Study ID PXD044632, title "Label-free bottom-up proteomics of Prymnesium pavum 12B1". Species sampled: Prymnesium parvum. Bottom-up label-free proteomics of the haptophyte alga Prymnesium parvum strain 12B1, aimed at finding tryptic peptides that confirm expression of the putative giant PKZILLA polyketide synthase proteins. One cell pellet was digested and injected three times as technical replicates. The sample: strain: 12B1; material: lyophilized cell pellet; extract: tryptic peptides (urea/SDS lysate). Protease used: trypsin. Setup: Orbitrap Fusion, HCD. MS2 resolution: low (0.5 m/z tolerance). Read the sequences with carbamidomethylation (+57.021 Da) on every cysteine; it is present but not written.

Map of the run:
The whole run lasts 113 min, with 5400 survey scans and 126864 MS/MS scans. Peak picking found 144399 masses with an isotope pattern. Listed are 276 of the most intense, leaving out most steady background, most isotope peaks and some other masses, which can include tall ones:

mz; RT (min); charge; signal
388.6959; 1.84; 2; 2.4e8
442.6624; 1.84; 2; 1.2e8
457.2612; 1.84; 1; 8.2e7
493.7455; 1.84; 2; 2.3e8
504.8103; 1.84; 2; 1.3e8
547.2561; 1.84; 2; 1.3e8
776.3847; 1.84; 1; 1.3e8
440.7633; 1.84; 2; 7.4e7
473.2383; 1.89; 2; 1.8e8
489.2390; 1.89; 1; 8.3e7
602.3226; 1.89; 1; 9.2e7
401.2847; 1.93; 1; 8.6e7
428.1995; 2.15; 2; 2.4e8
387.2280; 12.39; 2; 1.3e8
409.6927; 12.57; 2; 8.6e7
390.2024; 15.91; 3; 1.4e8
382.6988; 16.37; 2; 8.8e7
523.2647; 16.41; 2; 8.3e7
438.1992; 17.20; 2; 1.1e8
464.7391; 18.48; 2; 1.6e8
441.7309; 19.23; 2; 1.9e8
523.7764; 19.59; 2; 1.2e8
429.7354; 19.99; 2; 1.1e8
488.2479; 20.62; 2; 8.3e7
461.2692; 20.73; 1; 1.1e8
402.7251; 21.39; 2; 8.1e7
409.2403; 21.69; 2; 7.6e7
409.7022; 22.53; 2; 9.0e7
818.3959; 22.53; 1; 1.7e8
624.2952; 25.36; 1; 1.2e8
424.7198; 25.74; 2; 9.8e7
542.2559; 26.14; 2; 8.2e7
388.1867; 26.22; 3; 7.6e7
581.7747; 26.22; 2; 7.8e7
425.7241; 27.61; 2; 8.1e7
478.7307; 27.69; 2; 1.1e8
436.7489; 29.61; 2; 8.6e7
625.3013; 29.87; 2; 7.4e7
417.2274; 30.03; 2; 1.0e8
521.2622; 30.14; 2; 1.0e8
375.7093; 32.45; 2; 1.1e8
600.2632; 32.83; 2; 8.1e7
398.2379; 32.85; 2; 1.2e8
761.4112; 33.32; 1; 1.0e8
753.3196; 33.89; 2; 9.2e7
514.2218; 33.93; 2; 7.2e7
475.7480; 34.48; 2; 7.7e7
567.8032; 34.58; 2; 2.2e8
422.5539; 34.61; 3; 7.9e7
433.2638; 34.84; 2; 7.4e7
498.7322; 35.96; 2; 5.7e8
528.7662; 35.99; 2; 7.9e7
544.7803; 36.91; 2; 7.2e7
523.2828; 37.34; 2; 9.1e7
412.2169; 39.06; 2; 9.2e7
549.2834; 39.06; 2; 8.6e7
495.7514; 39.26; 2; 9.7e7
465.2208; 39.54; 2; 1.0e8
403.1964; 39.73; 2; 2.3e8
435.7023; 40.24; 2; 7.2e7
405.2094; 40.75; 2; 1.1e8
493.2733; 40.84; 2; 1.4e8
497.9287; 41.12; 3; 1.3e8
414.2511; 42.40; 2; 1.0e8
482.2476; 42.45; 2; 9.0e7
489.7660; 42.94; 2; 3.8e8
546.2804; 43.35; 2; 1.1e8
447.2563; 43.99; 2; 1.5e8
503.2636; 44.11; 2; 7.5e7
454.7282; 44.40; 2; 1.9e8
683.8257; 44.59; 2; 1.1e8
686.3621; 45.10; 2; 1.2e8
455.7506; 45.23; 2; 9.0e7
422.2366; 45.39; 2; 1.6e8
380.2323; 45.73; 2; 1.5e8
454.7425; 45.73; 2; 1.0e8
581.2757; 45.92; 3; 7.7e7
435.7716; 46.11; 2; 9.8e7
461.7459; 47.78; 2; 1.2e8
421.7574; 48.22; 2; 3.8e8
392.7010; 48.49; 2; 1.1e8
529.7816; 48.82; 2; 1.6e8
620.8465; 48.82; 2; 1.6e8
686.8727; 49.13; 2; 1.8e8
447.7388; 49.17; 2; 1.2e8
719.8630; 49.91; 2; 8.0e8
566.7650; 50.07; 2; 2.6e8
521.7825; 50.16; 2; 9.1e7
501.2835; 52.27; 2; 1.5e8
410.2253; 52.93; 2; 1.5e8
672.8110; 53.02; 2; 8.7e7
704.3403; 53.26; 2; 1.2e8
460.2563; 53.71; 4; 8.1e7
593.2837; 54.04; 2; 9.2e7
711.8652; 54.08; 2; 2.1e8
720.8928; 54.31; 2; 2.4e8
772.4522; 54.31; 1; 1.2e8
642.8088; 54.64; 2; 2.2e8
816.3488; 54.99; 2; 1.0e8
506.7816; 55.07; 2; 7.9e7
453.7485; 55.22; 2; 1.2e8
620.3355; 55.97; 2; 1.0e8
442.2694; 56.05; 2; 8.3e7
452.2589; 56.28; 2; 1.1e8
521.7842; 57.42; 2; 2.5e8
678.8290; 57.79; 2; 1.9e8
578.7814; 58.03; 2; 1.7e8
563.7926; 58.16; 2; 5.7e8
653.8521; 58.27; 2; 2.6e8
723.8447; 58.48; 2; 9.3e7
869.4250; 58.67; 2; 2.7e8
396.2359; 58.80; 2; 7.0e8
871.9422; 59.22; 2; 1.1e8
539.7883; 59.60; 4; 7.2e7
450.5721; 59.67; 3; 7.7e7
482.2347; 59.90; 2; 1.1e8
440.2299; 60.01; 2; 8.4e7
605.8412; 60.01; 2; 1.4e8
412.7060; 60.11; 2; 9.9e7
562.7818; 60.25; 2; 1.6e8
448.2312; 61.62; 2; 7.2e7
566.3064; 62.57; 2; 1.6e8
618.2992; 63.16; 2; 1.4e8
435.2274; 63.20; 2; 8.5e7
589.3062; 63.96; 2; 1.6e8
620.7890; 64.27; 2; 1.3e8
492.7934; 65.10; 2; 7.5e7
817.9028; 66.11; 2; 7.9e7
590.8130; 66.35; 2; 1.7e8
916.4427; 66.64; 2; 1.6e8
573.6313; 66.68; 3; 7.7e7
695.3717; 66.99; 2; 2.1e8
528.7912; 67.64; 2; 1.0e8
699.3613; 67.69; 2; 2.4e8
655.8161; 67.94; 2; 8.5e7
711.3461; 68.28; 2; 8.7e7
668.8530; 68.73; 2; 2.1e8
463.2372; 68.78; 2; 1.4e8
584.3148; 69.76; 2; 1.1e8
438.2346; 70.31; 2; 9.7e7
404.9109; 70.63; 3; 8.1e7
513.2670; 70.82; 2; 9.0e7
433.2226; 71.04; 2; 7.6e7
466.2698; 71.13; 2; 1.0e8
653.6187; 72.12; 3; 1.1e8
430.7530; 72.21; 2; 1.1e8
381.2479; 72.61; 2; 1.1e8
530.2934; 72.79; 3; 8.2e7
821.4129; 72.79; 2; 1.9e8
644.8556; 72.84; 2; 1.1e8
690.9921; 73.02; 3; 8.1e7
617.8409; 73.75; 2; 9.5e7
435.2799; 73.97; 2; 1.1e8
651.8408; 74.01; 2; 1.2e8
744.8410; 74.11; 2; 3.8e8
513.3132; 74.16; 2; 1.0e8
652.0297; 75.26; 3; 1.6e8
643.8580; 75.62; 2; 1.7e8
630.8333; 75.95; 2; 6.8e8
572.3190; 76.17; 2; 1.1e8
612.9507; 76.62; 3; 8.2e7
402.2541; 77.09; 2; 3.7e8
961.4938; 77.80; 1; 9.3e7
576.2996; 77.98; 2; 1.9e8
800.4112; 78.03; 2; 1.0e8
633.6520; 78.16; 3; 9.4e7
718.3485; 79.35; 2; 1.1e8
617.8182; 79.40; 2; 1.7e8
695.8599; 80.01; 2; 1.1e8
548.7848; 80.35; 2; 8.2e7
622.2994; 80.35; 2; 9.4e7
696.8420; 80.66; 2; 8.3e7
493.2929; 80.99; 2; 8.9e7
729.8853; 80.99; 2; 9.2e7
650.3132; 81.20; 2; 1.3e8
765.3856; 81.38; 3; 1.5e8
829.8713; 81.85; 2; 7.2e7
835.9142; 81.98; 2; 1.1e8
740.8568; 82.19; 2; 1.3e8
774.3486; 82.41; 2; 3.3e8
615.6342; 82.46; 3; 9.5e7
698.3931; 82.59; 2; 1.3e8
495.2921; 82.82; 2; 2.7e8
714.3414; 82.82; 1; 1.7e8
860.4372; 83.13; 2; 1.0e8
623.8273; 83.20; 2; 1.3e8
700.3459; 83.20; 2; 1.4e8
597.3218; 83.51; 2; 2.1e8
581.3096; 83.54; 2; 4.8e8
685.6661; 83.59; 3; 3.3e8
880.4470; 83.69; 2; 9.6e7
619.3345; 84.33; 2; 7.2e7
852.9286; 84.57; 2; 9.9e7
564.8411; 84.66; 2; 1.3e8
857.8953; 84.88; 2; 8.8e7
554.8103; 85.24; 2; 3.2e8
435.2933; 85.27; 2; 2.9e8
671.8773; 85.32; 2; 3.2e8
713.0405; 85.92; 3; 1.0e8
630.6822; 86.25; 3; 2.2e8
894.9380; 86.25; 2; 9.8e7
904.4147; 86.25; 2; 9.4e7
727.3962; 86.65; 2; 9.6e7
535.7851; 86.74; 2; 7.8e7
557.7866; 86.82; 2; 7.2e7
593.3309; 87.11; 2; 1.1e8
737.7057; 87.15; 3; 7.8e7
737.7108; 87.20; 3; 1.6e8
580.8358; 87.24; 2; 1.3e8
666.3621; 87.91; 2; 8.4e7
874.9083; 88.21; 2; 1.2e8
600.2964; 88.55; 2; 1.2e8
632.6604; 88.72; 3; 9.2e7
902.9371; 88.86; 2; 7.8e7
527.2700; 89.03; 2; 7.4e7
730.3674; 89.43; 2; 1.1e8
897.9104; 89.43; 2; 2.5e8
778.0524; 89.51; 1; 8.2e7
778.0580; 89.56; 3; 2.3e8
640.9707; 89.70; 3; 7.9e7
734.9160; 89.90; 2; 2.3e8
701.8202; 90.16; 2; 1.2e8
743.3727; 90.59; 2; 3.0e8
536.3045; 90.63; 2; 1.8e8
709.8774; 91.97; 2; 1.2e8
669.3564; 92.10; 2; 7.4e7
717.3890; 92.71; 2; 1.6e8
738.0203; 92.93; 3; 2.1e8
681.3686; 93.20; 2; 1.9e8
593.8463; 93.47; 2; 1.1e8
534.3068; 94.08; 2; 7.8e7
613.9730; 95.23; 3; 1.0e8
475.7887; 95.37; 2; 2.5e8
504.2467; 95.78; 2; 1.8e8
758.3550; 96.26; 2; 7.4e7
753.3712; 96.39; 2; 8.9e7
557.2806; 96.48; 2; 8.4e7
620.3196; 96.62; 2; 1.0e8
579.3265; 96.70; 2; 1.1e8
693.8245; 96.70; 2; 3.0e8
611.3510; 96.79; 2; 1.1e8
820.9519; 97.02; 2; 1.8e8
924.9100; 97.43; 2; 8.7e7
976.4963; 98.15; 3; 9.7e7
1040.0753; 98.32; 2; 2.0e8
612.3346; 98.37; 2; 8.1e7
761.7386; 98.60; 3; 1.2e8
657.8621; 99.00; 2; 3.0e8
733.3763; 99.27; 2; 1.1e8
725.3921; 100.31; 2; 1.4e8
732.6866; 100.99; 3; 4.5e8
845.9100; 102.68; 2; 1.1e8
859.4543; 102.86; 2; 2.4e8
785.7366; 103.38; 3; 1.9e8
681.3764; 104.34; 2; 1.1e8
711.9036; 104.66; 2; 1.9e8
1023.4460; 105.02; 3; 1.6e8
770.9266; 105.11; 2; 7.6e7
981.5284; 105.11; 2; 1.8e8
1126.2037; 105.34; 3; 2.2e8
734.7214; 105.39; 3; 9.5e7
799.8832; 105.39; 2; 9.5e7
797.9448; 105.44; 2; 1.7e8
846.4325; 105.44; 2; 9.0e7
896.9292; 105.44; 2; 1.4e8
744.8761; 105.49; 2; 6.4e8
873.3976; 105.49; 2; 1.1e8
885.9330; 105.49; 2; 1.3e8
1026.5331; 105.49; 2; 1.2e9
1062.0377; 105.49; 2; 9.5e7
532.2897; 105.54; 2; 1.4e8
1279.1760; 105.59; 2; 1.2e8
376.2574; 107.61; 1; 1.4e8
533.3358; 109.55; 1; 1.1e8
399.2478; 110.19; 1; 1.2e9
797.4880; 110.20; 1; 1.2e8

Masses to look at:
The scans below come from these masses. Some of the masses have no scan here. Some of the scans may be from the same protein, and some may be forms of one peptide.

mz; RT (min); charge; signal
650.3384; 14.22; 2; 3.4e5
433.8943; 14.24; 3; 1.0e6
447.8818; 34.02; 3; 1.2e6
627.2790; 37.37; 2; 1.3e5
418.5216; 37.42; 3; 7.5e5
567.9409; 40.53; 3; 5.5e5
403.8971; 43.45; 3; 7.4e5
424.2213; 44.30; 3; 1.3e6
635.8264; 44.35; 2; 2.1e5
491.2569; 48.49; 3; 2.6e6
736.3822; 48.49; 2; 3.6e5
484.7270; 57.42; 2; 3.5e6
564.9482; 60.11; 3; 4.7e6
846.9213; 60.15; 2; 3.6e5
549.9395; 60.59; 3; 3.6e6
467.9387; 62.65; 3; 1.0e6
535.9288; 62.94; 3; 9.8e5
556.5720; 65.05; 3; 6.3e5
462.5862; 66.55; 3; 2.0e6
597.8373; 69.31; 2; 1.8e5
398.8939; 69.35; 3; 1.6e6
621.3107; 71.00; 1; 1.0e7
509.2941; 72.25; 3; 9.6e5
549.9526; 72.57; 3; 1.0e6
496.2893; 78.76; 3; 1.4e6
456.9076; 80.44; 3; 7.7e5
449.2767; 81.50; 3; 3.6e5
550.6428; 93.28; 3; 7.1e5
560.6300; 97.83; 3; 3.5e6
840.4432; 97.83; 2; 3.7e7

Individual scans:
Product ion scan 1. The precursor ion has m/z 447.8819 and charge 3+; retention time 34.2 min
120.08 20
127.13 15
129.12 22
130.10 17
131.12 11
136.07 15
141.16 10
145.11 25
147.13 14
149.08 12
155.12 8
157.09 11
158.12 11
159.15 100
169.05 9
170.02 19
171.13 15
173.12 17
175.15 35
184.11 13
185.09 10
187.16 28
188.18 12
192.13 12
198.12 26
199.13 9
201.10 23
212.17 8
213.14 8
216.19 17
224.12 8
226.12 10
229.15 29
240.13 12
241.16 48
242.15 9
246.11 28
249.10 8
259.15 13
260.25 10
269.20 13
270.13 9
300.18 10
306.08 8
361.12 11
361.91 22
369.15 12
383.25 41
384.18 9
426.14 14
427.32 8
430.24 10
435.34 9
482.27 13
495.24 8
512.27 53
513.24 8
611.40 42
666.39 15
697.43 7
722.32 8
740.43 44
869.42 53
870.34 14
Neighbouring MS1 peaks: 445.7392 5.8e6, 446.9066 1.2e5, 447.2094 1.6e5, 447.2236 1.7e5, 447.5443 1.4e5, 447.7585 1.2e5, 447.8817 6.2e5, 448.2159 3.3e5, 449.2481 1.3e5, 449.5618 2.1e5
Fragment matches:
175.15,y1 +R
246.11,y2 +A
383.25,y3 +H
192.13,y3^2
512.27,y4 +E
611.40,y5 +V
740.43,y6 +E
869.42,y7 +E
435.34,y7^2
216.19,b3 +GGT
158.12,y1-NH3
229.15,y2-NH3
495.24,y4-NH3
198.12,b3-H2O
269.20,b4-H2O
259.15,a4
384.18,y3 13C
513.24,y4 13C
870.34,y7 13C
Shortlist:
- GGTASVEEVEHAR - 0.99

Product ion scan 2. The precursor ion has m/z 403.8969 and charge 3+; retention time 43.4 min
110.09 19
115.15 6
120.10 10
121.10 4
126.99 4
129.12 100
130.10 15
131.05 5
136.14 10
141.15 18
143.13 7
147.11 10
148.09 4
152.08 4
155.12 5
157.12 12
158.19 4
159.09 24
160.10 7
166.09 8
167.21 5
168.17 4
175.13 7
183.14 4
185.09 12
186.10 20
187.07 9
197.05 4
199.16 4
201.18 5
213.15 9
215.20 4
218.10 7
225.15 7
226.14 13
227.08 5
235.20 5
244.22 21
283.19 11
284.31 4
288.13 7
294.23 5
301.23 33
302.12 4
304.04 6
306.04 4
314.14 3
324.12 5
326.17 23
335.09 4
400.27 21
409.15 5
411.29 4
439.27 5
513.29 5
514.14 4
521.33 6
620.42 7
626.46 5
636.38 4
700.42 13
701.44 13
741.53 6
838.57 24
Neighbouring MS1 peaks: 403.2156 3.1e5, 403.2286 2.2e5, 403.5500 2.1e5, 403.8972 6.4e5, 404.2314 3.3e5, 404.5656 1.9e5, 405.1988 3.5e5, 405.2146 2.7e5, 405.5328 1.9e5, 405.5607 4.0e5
Fragment matches:
147.11,y1 +K
244.22,y2 +P
301.23,y3 +G
400.27,y4 +V
513.29,y5 +I
626.46,y6 +L
741.53,y7 +D
838.57,y8 +P
235.20,b5^2
129.12,y1-H2O
283.19,y3-H2O
159.09,a2
226.14,b3-H2O or y2-H2O
Shortlist:
- ADGKPDLIVGPK - 0.99

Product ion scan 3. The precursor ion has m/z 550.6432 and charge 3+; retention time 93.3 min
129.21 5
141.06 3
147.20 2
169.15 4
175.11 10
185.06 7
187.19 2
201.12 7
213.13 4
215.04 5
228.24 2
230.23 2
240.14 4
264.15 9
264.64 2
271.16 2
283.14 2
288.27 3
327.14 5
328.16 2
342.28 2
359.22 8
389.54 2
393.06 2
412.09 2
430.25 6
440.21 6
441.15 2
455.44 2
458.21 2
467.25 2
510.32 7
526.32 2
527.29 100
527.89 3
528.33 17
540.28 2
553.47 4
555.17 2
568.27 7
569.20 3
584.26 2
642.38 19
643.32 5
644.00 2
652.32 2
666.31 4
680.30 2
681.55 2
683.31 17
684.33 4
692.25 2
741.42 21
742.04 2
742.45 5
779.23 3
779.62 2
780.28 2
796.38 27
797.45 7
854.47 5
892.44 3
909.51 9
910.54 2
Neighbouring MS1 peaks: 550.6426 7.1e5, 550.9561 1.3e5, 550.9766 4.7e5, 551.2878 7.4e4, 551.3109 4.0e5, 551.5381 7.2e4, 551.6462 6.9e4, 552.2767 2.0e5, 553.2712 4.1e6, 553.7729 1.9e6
Fragment matches:
175.11,y1 +R
288.27,y2 +L
359.22,y3 +A
430.25,y4 +A
527.29,y5 +P
264.15,y5^2
642.38,y6 +D
741.42,y7 +V
854.47,y8 +L
683.31,b6
796.38,b7 +L
909.51,b8 +L
271.16,y2-NH3
510.32,y5-NH3
666.31,b6-NH3
892.44,b8-NH3
201.12,a2
643.32,y6 13C
684.33,b6 13C
797.45,b7 13C
910.54,b8 13C
Shortlist:
- DLKPDNLLVDPAALR - 0.99

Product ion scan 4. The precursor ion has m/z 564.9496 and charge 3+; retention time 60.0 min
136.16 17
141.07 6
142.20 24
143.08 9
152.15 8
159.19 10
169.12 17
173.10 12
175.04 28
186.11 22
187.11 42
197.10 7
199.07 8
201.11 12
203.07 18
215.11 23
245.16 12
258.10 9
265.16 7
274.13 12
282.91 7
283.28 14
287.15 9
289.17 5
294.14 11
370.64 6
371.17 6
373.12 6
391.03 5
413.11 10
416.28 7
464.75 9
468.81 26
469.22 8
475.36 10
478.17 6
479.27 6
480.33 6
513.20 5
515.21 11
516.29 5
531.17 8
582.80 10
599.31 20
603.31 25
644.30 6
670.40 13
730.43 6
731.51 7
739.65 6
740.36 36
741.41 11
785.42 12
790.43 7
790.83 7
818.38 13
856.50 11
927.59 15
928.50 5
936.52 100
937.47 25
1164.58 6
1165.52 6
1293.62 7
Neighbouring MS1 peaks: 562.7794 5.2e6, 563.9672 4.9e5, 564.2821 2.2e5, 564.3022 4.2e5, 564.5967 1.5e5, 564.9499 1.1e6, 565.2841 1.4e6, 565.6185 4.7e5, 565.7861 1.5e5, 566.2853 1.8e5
Fragment matches:
175.04,y1 +R
475.36,y3 +NW
603.31,y4 +Q
740.36,y5 +H
936.52,y7 +PV
1164.58,y9 +DI
582.80,y9^2
1293.62,y10 +E
790.43,y13^2 +TGQ
215.11,b2 +IT
265.16,b5^2 +GQE
644.30,b6 +D
197.10,b2-H2O
187.11,a2
159.19,Imm-W
741.41,y5 13C
937.47,y7 13C
1165.52,y9 13C
Shortlist:
- ITGQEDIPVHQNWR - 0.99

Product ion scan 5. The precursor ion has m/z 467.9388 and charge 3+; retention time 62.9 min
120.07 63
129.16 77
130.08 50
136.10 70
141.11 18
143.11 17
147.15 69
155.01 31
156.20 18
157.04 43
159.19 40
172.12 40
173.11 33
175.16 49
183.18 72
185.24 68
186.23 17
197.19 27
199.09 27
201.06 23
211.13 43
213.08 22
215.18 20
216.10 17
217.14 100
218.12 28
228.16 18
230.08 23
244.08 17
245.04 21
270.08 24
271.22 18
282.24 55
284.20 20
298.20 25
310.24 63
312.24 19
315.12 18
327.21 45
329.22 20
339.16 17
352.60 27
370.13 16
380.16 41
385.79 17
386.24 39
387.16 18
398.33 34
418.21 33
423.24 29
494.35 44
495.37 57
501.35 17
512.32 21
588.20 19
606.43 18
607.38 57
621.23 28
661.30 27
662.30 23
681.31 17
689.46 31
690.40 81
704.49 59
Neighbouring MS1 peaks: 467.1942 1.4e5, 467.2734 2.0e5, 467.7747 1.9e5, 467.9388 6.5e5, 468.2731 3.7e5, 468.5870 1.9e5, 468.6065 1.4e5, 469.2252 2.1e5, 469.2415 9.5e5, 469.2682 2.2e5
Fragment matches:
147.15,y1 +K
310.24,y2 +Y
423.24,y3 +L
494.35,y4 +A
607.38,y5 +L
704.49,y6 +P
588.20,y11^2
228.16,b2 +KV
327.21,b3 +V
512.32,b5 +AN
129.16,y1-H2O
312.24,b6-H2O^2
398.33,b4 or b8^2
136.10,Imm-Y
Shortlist:
- KVVANEGPLALYK - 0.99

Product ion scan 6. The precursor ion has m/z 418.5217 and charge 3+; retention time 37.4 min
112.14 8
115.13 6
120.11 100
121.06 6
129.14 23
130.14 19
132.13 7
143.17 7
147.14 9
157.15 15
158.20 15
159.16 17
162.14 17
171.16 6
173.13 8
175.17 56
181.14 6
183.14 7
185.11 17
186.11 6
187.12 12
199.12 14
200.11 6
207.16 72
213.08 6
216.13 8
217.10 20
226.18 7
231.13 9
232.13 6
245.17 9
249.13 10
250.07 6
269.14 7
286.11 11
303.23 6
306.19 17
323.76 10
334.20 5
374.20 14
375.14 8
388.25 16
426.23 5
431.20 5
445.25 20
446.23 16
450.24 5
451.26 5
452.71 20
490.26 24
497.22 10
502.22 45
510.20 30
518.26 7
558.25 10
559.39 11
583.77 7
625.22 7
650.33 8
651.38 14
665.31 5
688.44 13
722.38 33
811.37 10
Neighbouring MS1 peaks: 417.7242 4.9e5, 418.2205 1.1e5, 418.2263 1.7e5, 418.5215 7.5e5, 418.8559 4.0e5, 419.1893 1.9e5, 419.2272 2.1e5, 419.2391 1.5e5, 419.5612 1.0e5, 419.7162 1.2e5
Fragment matches:
175.17,y1 +R
303.23,y2 +Q
157.15,y1-H2O
286.11,y2-NH3
374.20,a4
159.16,Imm-W
Shortlist:
- KEGSM[+15.9949]SWEQR - 0.95

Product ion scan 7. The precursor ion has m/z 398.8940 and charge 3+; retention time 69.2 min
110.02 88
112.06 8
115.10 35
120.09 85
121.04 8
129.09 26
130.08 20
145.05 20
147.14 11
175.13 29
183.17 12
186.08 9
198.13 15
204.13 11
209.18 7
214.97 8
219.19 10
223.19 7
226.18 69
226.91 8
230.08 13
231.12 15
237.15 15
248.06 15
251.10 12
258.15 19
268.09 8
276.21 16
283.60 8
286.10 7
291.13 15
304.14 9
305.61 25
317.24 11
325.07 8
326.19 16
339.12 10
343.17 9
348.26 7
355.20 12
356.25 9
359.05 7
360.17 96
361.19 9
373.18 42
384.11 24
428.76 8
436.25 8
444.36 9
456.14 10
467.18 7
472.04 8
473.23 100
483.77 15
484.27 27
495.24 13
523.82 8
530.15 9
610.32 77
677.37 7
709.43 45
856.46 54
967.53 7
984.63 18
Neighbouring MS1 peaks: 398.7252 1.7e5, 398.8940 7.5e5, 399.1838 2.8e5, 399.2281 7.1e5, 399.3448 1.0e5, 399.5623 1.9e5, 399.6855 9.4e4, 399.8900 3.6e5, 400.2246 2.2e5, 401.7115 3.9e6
Fragment matches:
175.13,y1 +R
360.17,y3 +GQ
473.23,y4 +L
610.32,y5 +H
305.61,y5^2
709.43,y6 +V
355.20,y6^2
856.46,y7 +F
428.76,y7^2
984.63,y8 +Q
339.12,b3 +LPQ
343.17,y3-NH3
967.53,y8-NH3
183.17,a2
237.15,y4^2 or y6^3
110.02,Imm-H
120.09,Imm-F
361.19,y3 13C
Shortlist:
- LPQFVHLGQR - 0.99

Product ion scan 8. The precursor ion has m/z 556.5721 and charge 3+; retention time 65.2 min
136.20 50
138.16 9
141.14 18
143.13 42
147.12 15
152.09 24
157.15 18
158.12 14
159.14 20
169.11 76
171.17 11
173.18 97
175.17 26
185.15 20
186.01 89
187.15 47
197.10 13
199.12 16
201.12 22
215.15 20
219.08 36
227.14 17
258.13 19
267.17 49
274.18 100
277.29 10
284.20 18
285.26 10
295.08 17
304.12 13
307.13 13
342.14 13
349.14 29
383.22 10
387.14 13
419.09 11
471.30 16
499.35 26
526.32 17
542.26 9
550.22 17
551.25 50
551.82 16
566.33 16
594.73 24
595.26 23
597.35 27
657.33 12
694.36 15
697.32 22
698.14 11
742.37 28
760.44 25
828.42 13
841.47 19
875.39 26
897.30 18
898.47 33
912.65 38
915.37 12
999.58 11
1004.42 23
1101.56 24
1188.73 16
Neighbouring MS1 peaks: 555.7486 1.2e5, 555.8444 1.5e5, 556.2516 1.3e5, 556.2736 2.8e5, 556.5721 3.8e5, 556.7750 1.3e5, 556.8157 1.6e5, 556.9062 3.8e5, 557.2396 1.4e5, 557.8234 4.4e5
Fragment matches:
175.17,y1 +R
274.18,y2 +V
526.32,y4 +HD
597.35,y5 +A
760.44,y6 +Y
875.39,y7 +D
1004.42,y8 +E
1101.56,y9 +P
551.25,y9^2
594.73,y10^2 +S
186.01,b2 +GQ
349.14,b3 +Y
157.15,y1-H2O
550.22,b5-NH3
136.20,Imm-Y
Shortlist:
- GQYMSPEDYAHDVR - 0.99

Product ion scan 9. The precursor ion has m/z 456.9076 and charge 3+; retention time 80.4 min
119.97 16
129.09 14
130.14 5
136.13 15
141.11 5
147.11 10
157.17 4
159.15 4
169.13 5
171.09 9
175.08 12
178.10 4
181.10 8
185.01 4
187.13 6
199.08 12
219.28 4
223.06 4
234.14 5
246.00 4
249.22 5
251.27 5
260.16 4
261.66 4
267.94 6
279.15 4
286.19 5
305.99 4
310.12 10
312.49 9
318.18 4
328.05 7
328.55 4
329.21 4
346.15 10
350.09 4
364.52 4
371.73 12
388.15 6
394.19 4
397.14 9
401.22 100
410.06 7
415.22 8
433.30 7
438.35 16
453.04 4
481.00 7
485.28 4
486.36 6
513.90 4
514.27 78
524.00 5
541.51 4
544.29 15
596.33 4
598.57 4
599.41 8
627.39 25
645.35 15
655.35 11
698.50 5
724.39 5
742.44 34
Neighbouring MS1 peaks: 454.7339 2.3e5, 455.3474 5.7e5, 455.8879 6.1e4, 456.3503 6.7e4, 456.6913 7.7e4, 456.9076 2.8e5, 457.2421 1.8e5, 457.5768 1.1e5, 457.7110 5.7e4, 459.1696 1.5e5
Fragment matches:
147.11,y1 +K
310.12,y2 +Y
397.14,y3 +S
199.08,y3^2
544.29,y4 +F
645.35,y5 +T
742.44,y6 +P
371.73,y6^2
286.19,b2 +RE
401.22,b3 +D
514.27,b4 +L
627.39,b5 +L
724.39,b6 +P
129.09,a1 or y1-H2O
119.97,Imm-F
136.13,Imm-Y
Shortlist:
- REDLLPTFSYK - 0.99

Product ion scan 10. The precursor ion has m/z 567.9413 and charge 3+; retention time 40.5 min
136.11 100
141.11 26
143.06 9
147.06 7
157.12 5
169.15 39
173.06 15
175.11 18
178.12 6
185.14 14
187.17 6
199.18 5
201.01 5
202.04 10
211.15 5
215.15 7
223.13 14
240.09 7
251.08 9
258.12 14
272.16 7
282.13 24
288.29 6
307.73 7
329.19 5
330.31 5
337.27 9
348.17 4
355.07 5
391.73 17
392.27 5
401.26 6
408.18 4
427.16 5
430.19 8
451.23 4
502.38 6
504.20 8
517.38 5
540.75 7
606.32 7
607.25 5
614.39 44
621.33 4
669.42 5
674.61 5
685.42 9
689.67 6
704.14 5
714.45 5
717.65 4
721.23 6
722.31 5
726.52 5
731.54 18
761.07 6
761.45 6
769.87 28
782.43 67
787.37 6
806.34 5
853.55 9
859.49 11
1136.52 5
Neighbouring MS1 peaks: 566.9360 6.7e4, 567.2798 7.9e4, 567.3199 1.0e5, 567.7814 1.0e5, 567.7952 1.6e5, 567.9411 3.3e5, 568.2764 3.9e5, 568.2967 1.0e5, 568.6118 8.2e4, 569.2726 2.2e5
Fragment matches:
175.11,y1 +R
288.29,y2 +I
401.26,y3 +I
502.38,y4 +T
731.54,y6 +ND
859.49,y7 +K
430.19,y7^2
1136.52,y9 +NY
669.42,y11^2 +NS
726.52,y12^2 +N
769.87,y13^2 +S
251.08,b2 +YS
157.12,y1-H2O
714.45,y6-NH3
348.17,b3-NH3
223.13,a2
337.27,a3
136.11,Imm-Y
Shortlist:
- YSNNSNYKNDTIIR - 0.99

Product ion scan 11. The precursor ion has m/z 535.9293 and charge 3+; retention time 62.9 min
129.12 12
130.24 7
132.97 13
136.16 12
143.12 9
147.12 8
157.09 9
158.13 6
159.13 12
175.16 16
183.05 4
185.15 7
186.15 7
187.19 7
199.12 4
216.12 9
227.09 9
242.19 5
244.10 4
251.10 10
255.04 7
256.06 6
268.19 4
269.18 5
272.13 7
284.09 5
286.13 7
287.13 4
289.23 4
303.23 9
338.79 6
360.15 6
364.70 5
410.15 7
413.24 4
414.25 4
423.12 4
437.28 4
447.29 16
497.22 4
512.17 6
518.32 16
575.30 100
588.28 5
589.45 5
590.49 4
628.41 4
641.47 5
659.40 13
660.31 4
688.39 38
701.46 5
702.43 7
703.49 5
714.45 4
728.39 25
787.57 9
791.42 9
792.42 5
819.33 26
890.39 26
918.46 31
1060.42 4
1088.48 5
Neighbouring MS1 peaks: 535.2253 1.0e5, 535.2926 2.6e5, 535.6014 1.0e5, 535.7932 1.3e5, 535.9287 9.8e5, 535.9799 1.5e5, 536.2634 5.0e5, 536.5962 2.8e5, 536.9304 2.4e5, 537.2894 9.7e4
Fragment matches:
175.16,y1 +R
289.23,y2 +N
360.15,y3 +A
447.29,y4 +S
518.32,y5 +A
575.30,y6 +G
688.39,y7 +L
787.57,y8 +V
286.13,b2 +ER
819.33,b6
918.46,b7 +V
1088.48,b9 +LG
157.09,y1-H2O
272.13,y2-NH3
268.19,b2-H2O
269.18,b2-NH3
791.42,a6
659.40,b5 or b12^2
Shortlist:
- ERPEFCVLGASANR - 0.99

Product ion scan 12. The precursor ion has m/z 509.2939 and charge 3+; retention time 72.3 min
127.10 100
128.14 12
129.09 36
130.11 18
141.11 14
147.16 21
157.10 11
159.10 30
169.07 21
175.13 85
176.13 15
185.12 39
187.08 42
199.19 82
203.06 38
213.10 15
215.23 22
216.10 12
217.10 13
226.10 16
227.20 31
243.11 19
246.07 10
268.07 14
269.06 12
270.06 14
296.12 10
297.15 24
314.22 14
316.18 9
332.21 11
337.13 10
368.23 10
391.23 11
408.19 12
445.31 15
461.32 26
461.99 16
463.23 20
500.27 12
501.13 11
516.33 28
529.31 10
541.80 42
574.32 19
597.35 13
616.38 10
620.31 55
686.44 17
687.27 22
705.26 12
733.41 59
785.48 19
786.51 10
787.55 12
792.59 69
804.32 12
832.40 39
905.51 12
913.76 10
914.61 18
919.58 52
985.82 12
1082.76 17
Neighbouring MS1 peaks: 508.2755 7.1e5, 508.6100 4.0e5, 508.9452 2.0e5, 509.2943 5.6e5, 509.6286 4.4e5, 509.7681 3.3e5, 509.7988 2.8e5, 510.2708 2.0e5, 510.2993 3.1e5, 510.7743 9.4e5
Fragment matches:
147.16,y1 +K
445.31,y4 +GLK
516.33,y5 +A
686.44,y7 +AV
785.48,y8 +V
913.76,y10 +GA
203.06,b2 +AM
316.18,b3 +L
129.09,y1-H2O
185.12,b2-H2O
175.13,a2
786.51,y8 13C
Shortlist:
- AMLEPAGAVAVAGLKK - 0.99

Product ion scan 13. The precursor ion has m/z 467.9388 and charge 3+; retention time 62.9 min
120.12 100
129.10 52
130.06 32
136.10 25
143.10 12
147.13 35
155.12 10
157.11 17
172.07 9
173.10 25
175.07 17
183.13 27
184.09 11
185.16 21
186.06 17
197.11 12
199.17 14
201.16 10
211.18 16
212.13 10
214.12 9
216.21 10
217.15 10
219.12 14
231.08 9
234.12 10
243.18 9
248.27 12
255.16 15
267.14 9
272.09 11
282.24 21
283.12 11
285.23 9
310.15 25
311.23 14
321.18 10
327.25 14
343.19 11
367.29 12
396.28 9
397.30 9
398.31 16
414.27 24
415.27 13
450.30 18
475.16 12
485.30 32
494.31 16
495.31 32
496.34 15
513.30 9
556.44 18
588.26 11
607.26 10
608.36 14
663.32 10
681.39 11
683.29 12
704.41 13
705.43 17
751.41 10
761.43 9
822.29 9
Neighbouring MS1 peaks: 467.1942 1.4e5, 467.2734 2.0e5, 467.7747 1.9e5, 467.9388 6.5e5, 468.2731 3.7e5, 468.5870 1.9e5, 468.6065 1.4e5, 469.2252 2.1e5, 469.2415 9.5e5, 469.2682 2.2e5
The same precursor as scan 5 and at about the same time. Recurring here: scan 5's b3, y1, y2, y4, y5 and y6.
Fragment matches:
147.13,y1 +K
310.15,y2 +Y
494.31,y4 +AL
607.26,y5 +L
704.41,y6 +P
761.43,y7 +G
327.25,b3 +KVV
321.18,b6^2 +ANE
129.10,y1-H2O
211.18,b2-NH3
495.31,b5-NH3
398.31,b4 or b8^2
136.10,Imm-Y
Shortlist:
- KVVANEGPLALYK - 0.99

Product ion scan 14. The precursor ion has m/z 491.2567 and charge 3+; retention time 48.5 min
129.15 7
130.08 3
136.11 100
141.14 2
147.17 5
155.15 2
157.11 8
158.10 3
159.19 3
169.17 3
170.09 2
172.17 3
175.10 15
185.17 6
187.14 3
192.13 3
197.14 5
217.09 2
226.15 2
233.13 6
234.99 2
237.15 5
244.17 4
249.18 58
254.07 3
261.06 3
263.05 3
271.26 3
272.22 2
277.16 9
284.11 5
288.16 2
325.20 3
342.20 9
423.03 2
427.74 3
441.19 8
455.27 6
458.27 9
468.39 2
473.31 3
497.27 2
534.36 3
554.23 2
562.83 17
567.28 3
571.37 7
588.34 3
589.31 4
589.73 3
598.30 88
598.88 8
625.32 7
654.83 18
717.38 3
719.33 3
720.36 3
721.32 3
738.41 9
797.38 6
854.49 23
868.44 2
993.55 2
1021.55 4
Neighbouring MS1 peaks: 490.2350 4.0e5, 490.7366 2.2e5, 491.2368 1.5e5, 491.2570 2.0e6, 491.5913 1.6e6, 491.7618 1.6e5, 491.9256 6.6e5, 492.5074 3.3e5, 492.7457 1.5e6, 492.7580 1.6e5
Fragment matches:
175.10,y1 +R
458.27,y4 +PGE
571.37,y5 +L
854.49,y8 +PGE
427.74,y8^2
534.36,y10^2 +GR
562.83,y11^2 +G
598.30,y12^2 +A
654.83,y13^2 +L
277.16,b2 +YL
157.11,y1-H2O
441.19,y4-NH3
993.55,y9-NH3
249.18,a2
136.11,Imm-Y
Shortlist:
- YLAGGRPGELPGER - 0.99

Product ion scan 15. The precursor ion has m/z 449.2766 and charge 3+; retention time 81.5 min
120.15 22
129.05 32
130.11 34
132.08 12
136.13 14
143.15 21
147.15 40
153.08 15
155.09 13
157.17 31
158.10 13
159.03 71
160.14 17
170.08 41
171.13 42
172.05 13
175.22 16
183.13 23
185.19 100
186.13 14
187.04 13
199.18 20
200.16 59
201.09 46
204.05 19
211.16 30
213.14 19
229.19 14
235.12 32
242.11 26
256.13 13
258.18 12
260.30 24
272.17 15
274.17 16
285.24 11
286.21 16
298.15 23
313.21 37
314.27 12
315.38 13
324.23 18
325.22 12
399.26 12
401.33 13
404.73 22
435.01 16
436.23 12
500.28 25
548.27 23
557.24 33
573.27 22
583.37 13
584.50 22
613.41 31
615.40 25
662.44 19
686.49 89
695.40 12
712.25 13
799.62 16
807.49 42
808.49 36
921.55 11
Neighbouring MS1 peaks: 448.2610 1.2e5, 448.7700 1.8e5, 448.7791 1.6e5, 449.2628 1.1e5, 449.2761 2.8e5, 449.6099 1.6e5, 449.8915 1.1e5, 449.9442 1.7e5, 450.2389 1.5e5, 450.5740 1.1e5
Fragment matches:
147.15,y1 +K
260.30,y2 +L
573.27,y5 +AEL
807.49,y7 +PH
404.73,y7^2
171.13,b2 +LG
313.21,b4 +AA
129.05,y1-H2O
153.08,b2-H2O
143.15,a2
285.24,a4
242.11,b3 or y2-H2O
Shortlist:
- LGAALLPHAELLK - 0.99

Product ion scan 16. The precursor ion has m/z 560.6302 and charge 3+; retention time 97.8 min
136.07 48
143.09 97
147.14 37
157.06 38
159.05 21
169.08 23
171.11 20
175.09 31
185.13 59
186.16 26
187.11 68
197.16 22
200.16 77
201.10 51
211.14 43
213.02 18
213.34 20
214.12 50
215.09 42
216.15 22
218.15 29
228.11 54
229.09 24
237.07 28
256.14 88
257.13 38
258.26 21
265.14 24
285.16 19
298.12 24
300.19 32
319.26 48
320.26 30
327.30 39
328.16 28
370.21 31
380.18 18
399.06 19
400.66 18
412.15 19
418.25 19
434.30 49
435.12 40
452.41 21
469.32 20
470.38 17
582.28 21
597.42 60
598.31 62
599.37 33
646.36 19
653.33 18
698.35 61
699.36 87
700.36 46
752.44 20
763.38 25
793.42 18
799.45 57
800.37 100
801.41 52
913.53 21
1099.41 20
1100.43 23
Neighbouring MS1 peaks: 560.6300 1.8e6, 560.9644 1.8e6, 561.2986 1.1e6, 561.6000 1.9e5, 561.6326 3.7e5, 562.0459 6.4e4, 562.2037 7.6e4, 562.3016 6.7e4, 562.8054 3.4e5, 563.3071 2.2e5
Fragment matches:
147.14,y1 +K
218.15,y2 +A
319.26,y3 +T
434.30,y4 +D
597.42,y5 +Y
698.35,y6 +T
799.45,y7 +T
143.09,b2 +AA
256.14,b3 +L
469.32,b5 +VN
582.28,b6 +L
200.16,y2-H2O
136.07,Imm-Y
Shortlist:
- AALVNLGELTTYDTAK - 0.99

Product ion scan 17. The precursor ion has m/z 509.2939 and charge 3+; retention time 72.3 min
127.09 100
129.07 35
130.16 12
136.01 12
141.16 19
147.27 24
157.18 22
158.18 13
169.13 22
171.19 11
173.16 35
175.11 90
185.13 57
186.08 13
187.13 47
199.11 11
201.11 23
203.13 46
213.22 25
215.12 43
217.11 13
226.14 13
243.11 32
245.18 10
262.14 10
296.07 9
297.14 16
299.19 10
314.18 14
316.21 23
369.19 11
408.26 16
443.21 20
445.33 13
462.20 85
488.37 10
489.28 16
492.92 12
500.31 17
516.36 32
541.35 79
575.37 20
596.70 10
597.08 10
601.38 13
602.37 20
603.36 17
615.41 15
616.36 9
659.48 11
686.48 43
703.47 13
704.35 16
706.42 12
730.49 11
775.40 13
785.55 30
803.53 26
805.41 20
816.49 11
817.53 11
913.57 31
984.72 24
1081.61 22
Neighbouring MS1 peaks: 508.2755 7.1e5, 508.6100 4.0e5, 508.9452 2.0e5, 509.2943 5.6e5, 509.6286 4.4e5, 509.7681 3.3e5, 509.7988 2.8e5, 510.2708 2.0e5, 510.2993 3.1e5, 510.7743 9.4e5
The same precursor as scan 12 and at about the same time. Shared peaks include that scan's b2, b3, y1, y4, y5, y7, y8 and y10.
Fragment matches:
147.27,y1 +K
445.33,y4 +GLK
516.36,y5 +A
615.41,y6 +V
686.48,y7 +A
785.55,y8 +V
913.57,y10 +GA
984.72,y11 +A
492.92,y11^2
203.13,b2 +AM
316.21,b3 +L
129.07,y1-H2O
185.13,b2-H2O
175.11,a2
541.35,y12^2 or b12^2
1081.61,b12 or y12
Shortlist:
- AMLEPAGAVAVAGLKK - 0.99

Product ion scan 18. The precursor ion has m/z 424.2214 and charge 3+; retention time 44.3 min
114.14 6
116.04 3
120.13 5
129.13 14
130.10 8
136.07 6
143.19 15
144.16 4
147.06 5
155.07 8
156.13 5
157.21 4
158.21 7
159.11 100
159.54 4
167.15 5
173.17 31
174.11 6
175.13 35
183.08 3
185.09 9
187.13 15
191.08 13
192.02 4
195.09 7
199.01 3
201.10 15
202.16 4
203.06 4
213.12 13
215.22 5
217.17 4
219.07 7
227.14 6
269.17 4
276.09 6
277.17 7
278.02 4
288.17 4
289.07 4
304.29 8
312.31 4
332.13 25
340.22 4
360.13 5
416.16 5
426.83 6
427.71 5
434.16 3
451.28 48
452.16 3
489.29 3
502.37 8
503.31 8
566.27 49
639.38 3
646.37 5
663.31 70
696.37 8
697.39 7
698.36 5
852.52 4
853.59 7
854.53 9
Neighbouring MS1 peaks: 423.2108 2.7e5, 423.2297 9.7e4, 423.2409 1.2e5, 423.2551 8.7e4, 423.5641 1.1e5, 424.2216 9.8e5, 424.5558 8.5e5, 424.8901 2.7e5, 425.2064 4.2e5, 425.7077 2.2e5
Fragment matches:
175.13,y1 +R
502.37,y4 +TII
639.38,y5 +H
696.37,y6 +G
852.52,y8 +GV
201.10,b2 +AE
183.08,b2-H2O
173.17,a2
Shortlist:
- AESMGVGHTIIR - 0.90

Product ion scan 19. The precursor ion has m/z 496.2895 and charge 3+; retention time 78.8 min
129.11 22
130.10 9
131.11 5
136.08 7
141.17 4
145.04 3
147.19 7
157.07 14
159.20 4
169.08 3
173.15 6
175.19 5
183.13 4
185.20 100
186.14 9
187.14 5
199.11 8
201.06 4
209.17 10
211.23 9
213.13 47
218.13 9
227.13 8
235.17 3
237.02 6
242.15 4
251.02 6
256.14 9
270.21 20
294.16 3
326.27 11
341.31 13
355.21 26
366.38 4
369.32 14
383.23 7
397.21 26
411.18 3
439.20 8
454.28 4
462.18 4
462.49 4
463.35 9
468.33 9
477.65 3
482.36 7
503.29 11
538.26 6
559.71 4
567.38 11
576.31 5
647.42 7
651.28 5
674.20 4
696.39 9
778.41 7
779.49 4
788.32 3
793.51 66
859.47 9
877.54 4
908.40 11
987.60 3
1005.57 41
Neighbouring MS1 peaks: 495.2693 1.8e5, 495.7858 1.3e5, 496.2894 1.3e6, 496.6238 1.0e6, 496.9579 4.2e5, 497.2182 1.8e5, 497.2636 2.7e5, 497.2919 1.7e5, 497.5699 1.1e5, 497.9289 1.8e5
Fragment matches:
147.19,y1 +K
218.13,y2 +A
355.21,y3 +H
468.33,y4 +I
567.38,y5 +V
696.39,y6 +E
793.51,y7 +P
397.21,y7^2
908.40,y8 +D
1005.57,y9 +P
503.29,y9^2
213.13,b2 +LV
270.21,b3 +G
369.32,b4 +V
482.36,b5 +I
129.11,y1-H2O
185.20,a2
242.15,a3
341.31,a4
Shortlist:
- LVGVIPDPEVIHAK - 0.99

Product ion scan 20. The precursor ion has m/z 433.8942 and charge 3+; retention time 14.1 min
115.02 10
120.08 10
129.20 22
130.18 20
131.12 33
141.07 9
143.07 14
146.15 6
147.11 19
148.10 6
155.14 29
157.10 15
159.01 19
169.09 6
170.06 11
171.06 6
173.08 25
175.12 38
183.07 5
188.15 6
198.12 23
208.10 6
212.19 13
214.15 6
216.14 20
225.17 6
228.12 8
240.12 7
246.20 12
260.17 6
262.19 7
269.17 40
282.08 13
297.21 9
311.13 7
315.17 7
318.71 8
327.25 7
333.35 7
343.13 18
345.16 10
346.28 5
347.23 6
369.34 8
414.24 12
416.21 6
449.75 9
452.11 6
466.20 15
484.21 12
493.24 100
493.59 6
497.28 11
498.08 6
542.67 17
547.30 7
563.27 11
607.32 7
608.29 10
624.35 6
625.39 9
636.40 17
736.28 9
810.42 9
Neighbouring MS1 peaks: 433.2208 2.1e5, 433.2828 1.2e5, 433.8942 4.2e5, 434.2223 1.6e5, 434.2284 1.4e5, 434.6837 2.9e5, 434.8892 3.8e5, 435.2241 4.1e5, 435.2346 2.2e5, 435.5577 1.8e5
Fragment matches:
175.12,y1 +R
246.20,y2 +A
343.13,y3 +P
327.25,y6^2 +PGR
414.24,y8^2 +SS
449.75,y9^2 +A
493.24,y10^2 +S
542.67,y11^2 +V
115.02,b2 +GG
216.14,b3 +T
315.17,b4 +V
563.27,b13^2
157.10,y1-H2O
228.12,y2-H2O
636.40,y6-NH3
198.12,b3-H2O
297.21,b4-H2O
188.15,a3
Shortlist:
- GGTVSASSPGRPAR - 0.99

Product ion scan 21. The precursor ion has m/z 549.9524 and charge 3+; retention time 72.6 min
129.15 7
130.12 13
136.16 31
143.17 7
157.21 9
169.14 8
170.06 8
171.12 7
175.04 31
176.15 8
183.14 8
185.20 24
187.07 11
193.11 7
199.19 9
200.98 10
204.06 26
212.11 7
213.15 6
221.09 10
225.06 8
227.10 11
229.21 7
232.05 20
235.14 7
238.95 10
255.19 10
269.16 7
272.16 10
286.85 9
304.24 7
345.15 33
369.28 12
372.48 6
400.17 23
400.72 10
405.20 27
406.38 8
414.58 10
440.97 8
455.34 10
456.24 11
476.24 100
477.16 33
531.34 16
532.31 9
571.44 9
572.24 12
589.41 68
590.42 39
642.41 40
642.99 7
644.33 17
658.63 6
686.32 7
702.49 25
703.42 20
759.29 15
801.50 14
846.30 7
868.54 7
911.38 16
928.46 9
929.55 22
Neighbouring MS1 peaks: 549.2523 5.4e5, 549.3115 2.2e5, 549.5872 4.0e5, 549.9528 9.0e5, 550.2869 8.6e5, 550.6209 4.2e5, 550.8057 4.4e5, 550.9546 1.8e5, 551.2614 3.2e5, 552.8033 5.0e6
Fragment matches:
175.04,y1 +R
304.24,y2 +E
405.20,y3 +T
476.24,y4 +A
589.41,y5 +I
702.49,y6 +L
400.17,b3 +YVH
531.34,b4 +M
644.33,b5 +L
928.46,b8-H2O
235.14,a2
136.16,Imm-Y
406.38,y3 13C
477.16,y4 13C
Shortlist:
- YVHMLNSTLIATER - 0.99

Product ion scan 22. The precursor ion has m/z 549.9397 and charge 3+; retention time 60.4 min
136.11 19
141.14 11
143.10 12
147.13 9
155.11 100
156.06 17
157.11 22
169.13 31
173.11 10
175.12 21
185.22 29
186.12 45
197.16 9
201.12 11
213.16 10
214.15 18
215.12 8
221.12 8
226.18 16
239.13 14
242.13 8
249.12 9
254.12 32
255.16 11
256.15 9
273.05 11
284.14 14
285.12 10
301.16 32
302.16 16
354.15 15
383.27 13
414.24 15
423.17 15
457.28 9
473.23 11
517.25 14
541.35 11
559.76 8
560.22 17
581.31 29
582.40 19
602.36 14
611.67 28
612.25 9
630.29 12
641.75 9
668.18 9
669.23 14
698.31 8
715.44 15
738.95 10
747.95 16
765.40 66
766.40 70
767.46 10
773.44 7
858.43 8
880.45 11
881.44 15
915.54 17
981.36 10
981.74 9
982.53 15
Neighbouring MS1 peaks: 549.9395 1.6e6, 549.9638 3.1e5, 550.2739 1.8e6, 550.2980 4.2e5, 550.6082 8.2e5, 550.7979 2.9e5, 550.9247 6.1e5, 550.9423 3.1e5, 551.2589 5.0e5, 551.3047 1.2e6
Fragment matches:
175.12,y1 +R
423.17,y3 +FT
581.31,y5 +GT
765.40,y7 +PS
383.27,y7^2
880.45,y8 +D
560.22,y10^2 +HT
641.75,y11^2 +Y
698.31,y12^2 +L
155.11,b2 +GP
254.12,b3 +V
157.11,y1-H2O
226.18,a3
136.11,Imm-Y
Shortlist:
- GPVLYHTDPSGTFTR - 0.99

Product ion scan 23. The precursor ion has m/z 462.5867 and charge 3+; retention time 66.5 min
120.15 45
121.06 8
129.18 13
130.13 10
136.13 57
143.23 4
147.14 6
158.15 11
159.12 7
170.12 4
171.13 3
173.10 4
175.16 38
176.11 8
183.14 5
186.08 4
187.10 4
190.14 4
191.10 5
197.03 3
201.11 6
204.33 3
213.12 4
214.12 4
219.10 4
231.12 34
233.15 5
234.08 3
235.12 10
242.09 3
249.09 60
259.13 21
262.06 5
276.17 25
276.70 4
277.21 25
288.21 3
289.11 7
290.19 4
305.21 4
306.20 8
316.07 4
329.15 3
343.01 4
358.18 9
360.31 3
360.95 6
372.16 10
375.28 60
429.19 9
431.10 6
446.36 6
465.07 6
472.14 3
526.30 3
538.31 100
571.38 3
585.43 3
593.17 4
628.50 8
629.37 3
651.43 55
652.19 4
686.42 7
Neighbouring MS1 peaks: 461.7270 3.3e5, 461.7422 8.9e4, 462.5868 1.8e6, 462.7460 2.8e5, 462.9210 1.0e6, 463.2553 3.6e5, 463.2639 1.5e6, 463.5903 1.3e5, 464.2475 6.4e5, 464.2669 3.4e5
Fragment matches: -
Shortlist: unknown

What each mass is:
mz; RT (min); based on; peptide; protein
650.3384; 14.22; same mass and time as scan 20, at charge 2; GGTVSASSPGRPAR; PPM-type phosphatase domain-containing protein (A0AB34JXN6)
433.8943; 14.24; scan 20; GGTVSASSPGRPAR; PPM-type phosphatase domain-containing protein (A0AB34JXN6)
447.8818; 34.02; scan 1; GGTASVEEVEHAR; Uncharacterized protein (A0AB34IF34)
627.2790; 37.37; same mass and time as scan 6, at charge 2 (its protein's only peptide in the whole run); KEGSM[+15.9949]SWEQR; WW domain-containing protein (A0AB34IQ99) (rests on one peptide)
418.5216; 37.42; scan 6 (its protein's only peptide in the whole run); KEGSM[+15.9949]SWEQR; WW domain-containing protein (A0AB34IQ99) (rests on one peptide)
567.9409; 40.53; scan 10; YSNNSNYKNDTIIR; Mago nashi (A0AB34IJQ3)
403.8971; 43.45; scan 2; ADGKPDLIVGPK; Uncharacterized protein (A0AB34IF34)
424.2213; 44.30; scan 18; AESMGVGHTIIR; Uncharacterized protein (A0AB34KCC6)
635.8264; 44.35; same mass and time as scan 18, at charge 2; AESMGVGHTIIR; Uncharacterized protein (A0AB34KCC6)
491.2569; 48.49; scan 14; YLAGGRPGELPGER; Threonine dehydratase (A0AB34IQD1)
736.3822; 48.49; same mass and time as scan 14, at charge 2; YLAGGRPGELPGER; Threonine dehydratase (A0AB34IQD1)
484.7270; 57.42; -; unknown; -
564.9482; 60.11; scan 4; ITGQEDIPVHQNWR; phosphoglycerate mutase (2,3-diphosphoglycerate-dependent) (A0AB34IMS7)
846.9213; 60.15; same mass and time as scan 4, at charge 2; ITGQEDIPVHQNWR; phosphoglycerate mutase (2,3-diphosphoglycerate-dependent) (A0AB34IMS7)
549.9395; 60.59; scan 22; GPVLYHTDPSGTFTR; Proteasome alpha-type subunits domain-containing protein (A0AB34JFF4)
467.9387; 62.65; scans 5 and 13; KVVANEGPLALYK; Mitochondrial carrier protein (A0AB34J5C6)
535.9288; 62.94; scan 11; ERPEFCVLGASANR; Uncharacterized protein (A0AB34IF34)
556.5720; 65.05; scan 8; GQYMSPEDYAHDVR; Bromo domain-containing protein (A0AB34JBA4)
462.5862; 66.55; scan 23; unknown; -
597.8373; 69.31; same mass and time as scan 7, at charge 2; LPQFVHLGQR; Coatomer subunit gamma (A0AB34IQC3)
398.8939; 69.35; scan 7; LPQFVHLGQR; Coatomer subunit gamma (A0AB34IQC3)
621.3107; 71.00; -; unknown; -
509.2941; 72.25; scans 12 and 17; AMLEPAGAVAVAGLKK; Threonine dehydratase (A0AB34IQD1)
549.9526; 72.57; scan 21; YVHMLNSTLIATER; serine--tRNA ligase (A0AB34J7L4)
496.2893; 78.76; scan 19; LVGVIPDPEVIHAK; PPM-type phosphatase domain-containing protein (A0AB34JXN6)
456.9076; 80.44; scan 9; REDLLPTFSYK; Threonine dehydratase (A0AB34IQD1)
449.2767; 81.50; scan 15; LGAALLPHAELLK; HEAT repeat-containing protein 1 (A0AB34IH33)
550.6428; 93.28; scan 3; DLKPDNLLVDPAALR; Protein kinase domain-containing protein (A0AB34ID12)
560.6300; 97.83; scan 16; AALVNLGELTTYDTAK; Mitochondrial carrier protein (A0AB34J5C6)
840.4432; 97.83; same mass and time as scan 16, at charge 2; AALVNLGELTTYDTAK; Mitochondrial carrier protein (A0AB34J5C6)

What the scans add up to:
- Scans 1, 2 and 11: 3 peptides of Uncharacterized protein (AB1Y20_016408, A0AB34IF34). These scans cover residues 383-395, 420-431 and 911-924 of its 1120 residues.
- Scans 5, 13 and 16: 2 peptides of Mitochondrial carrier protein (AB1Y20_003624, A0AB34J5C6). These scans cover residues 220-235 and 296-308 of its 341 residues.
- Scans 9, 12, 14 and 17: 3 peptides of Threonine dehydratase (AB1Y20_008456, A0AB34IQD1). These scans cover residues 110-120, 349-364 and 496-509 of its 589 residues.
- Scans 19 and 20: 2 peptides of PPM-type phosphatase domain-containing protein (AB1Y20_015142, A0AB34JXN6). These scans cover residues 263-276 and 298-311 of its 495 residues.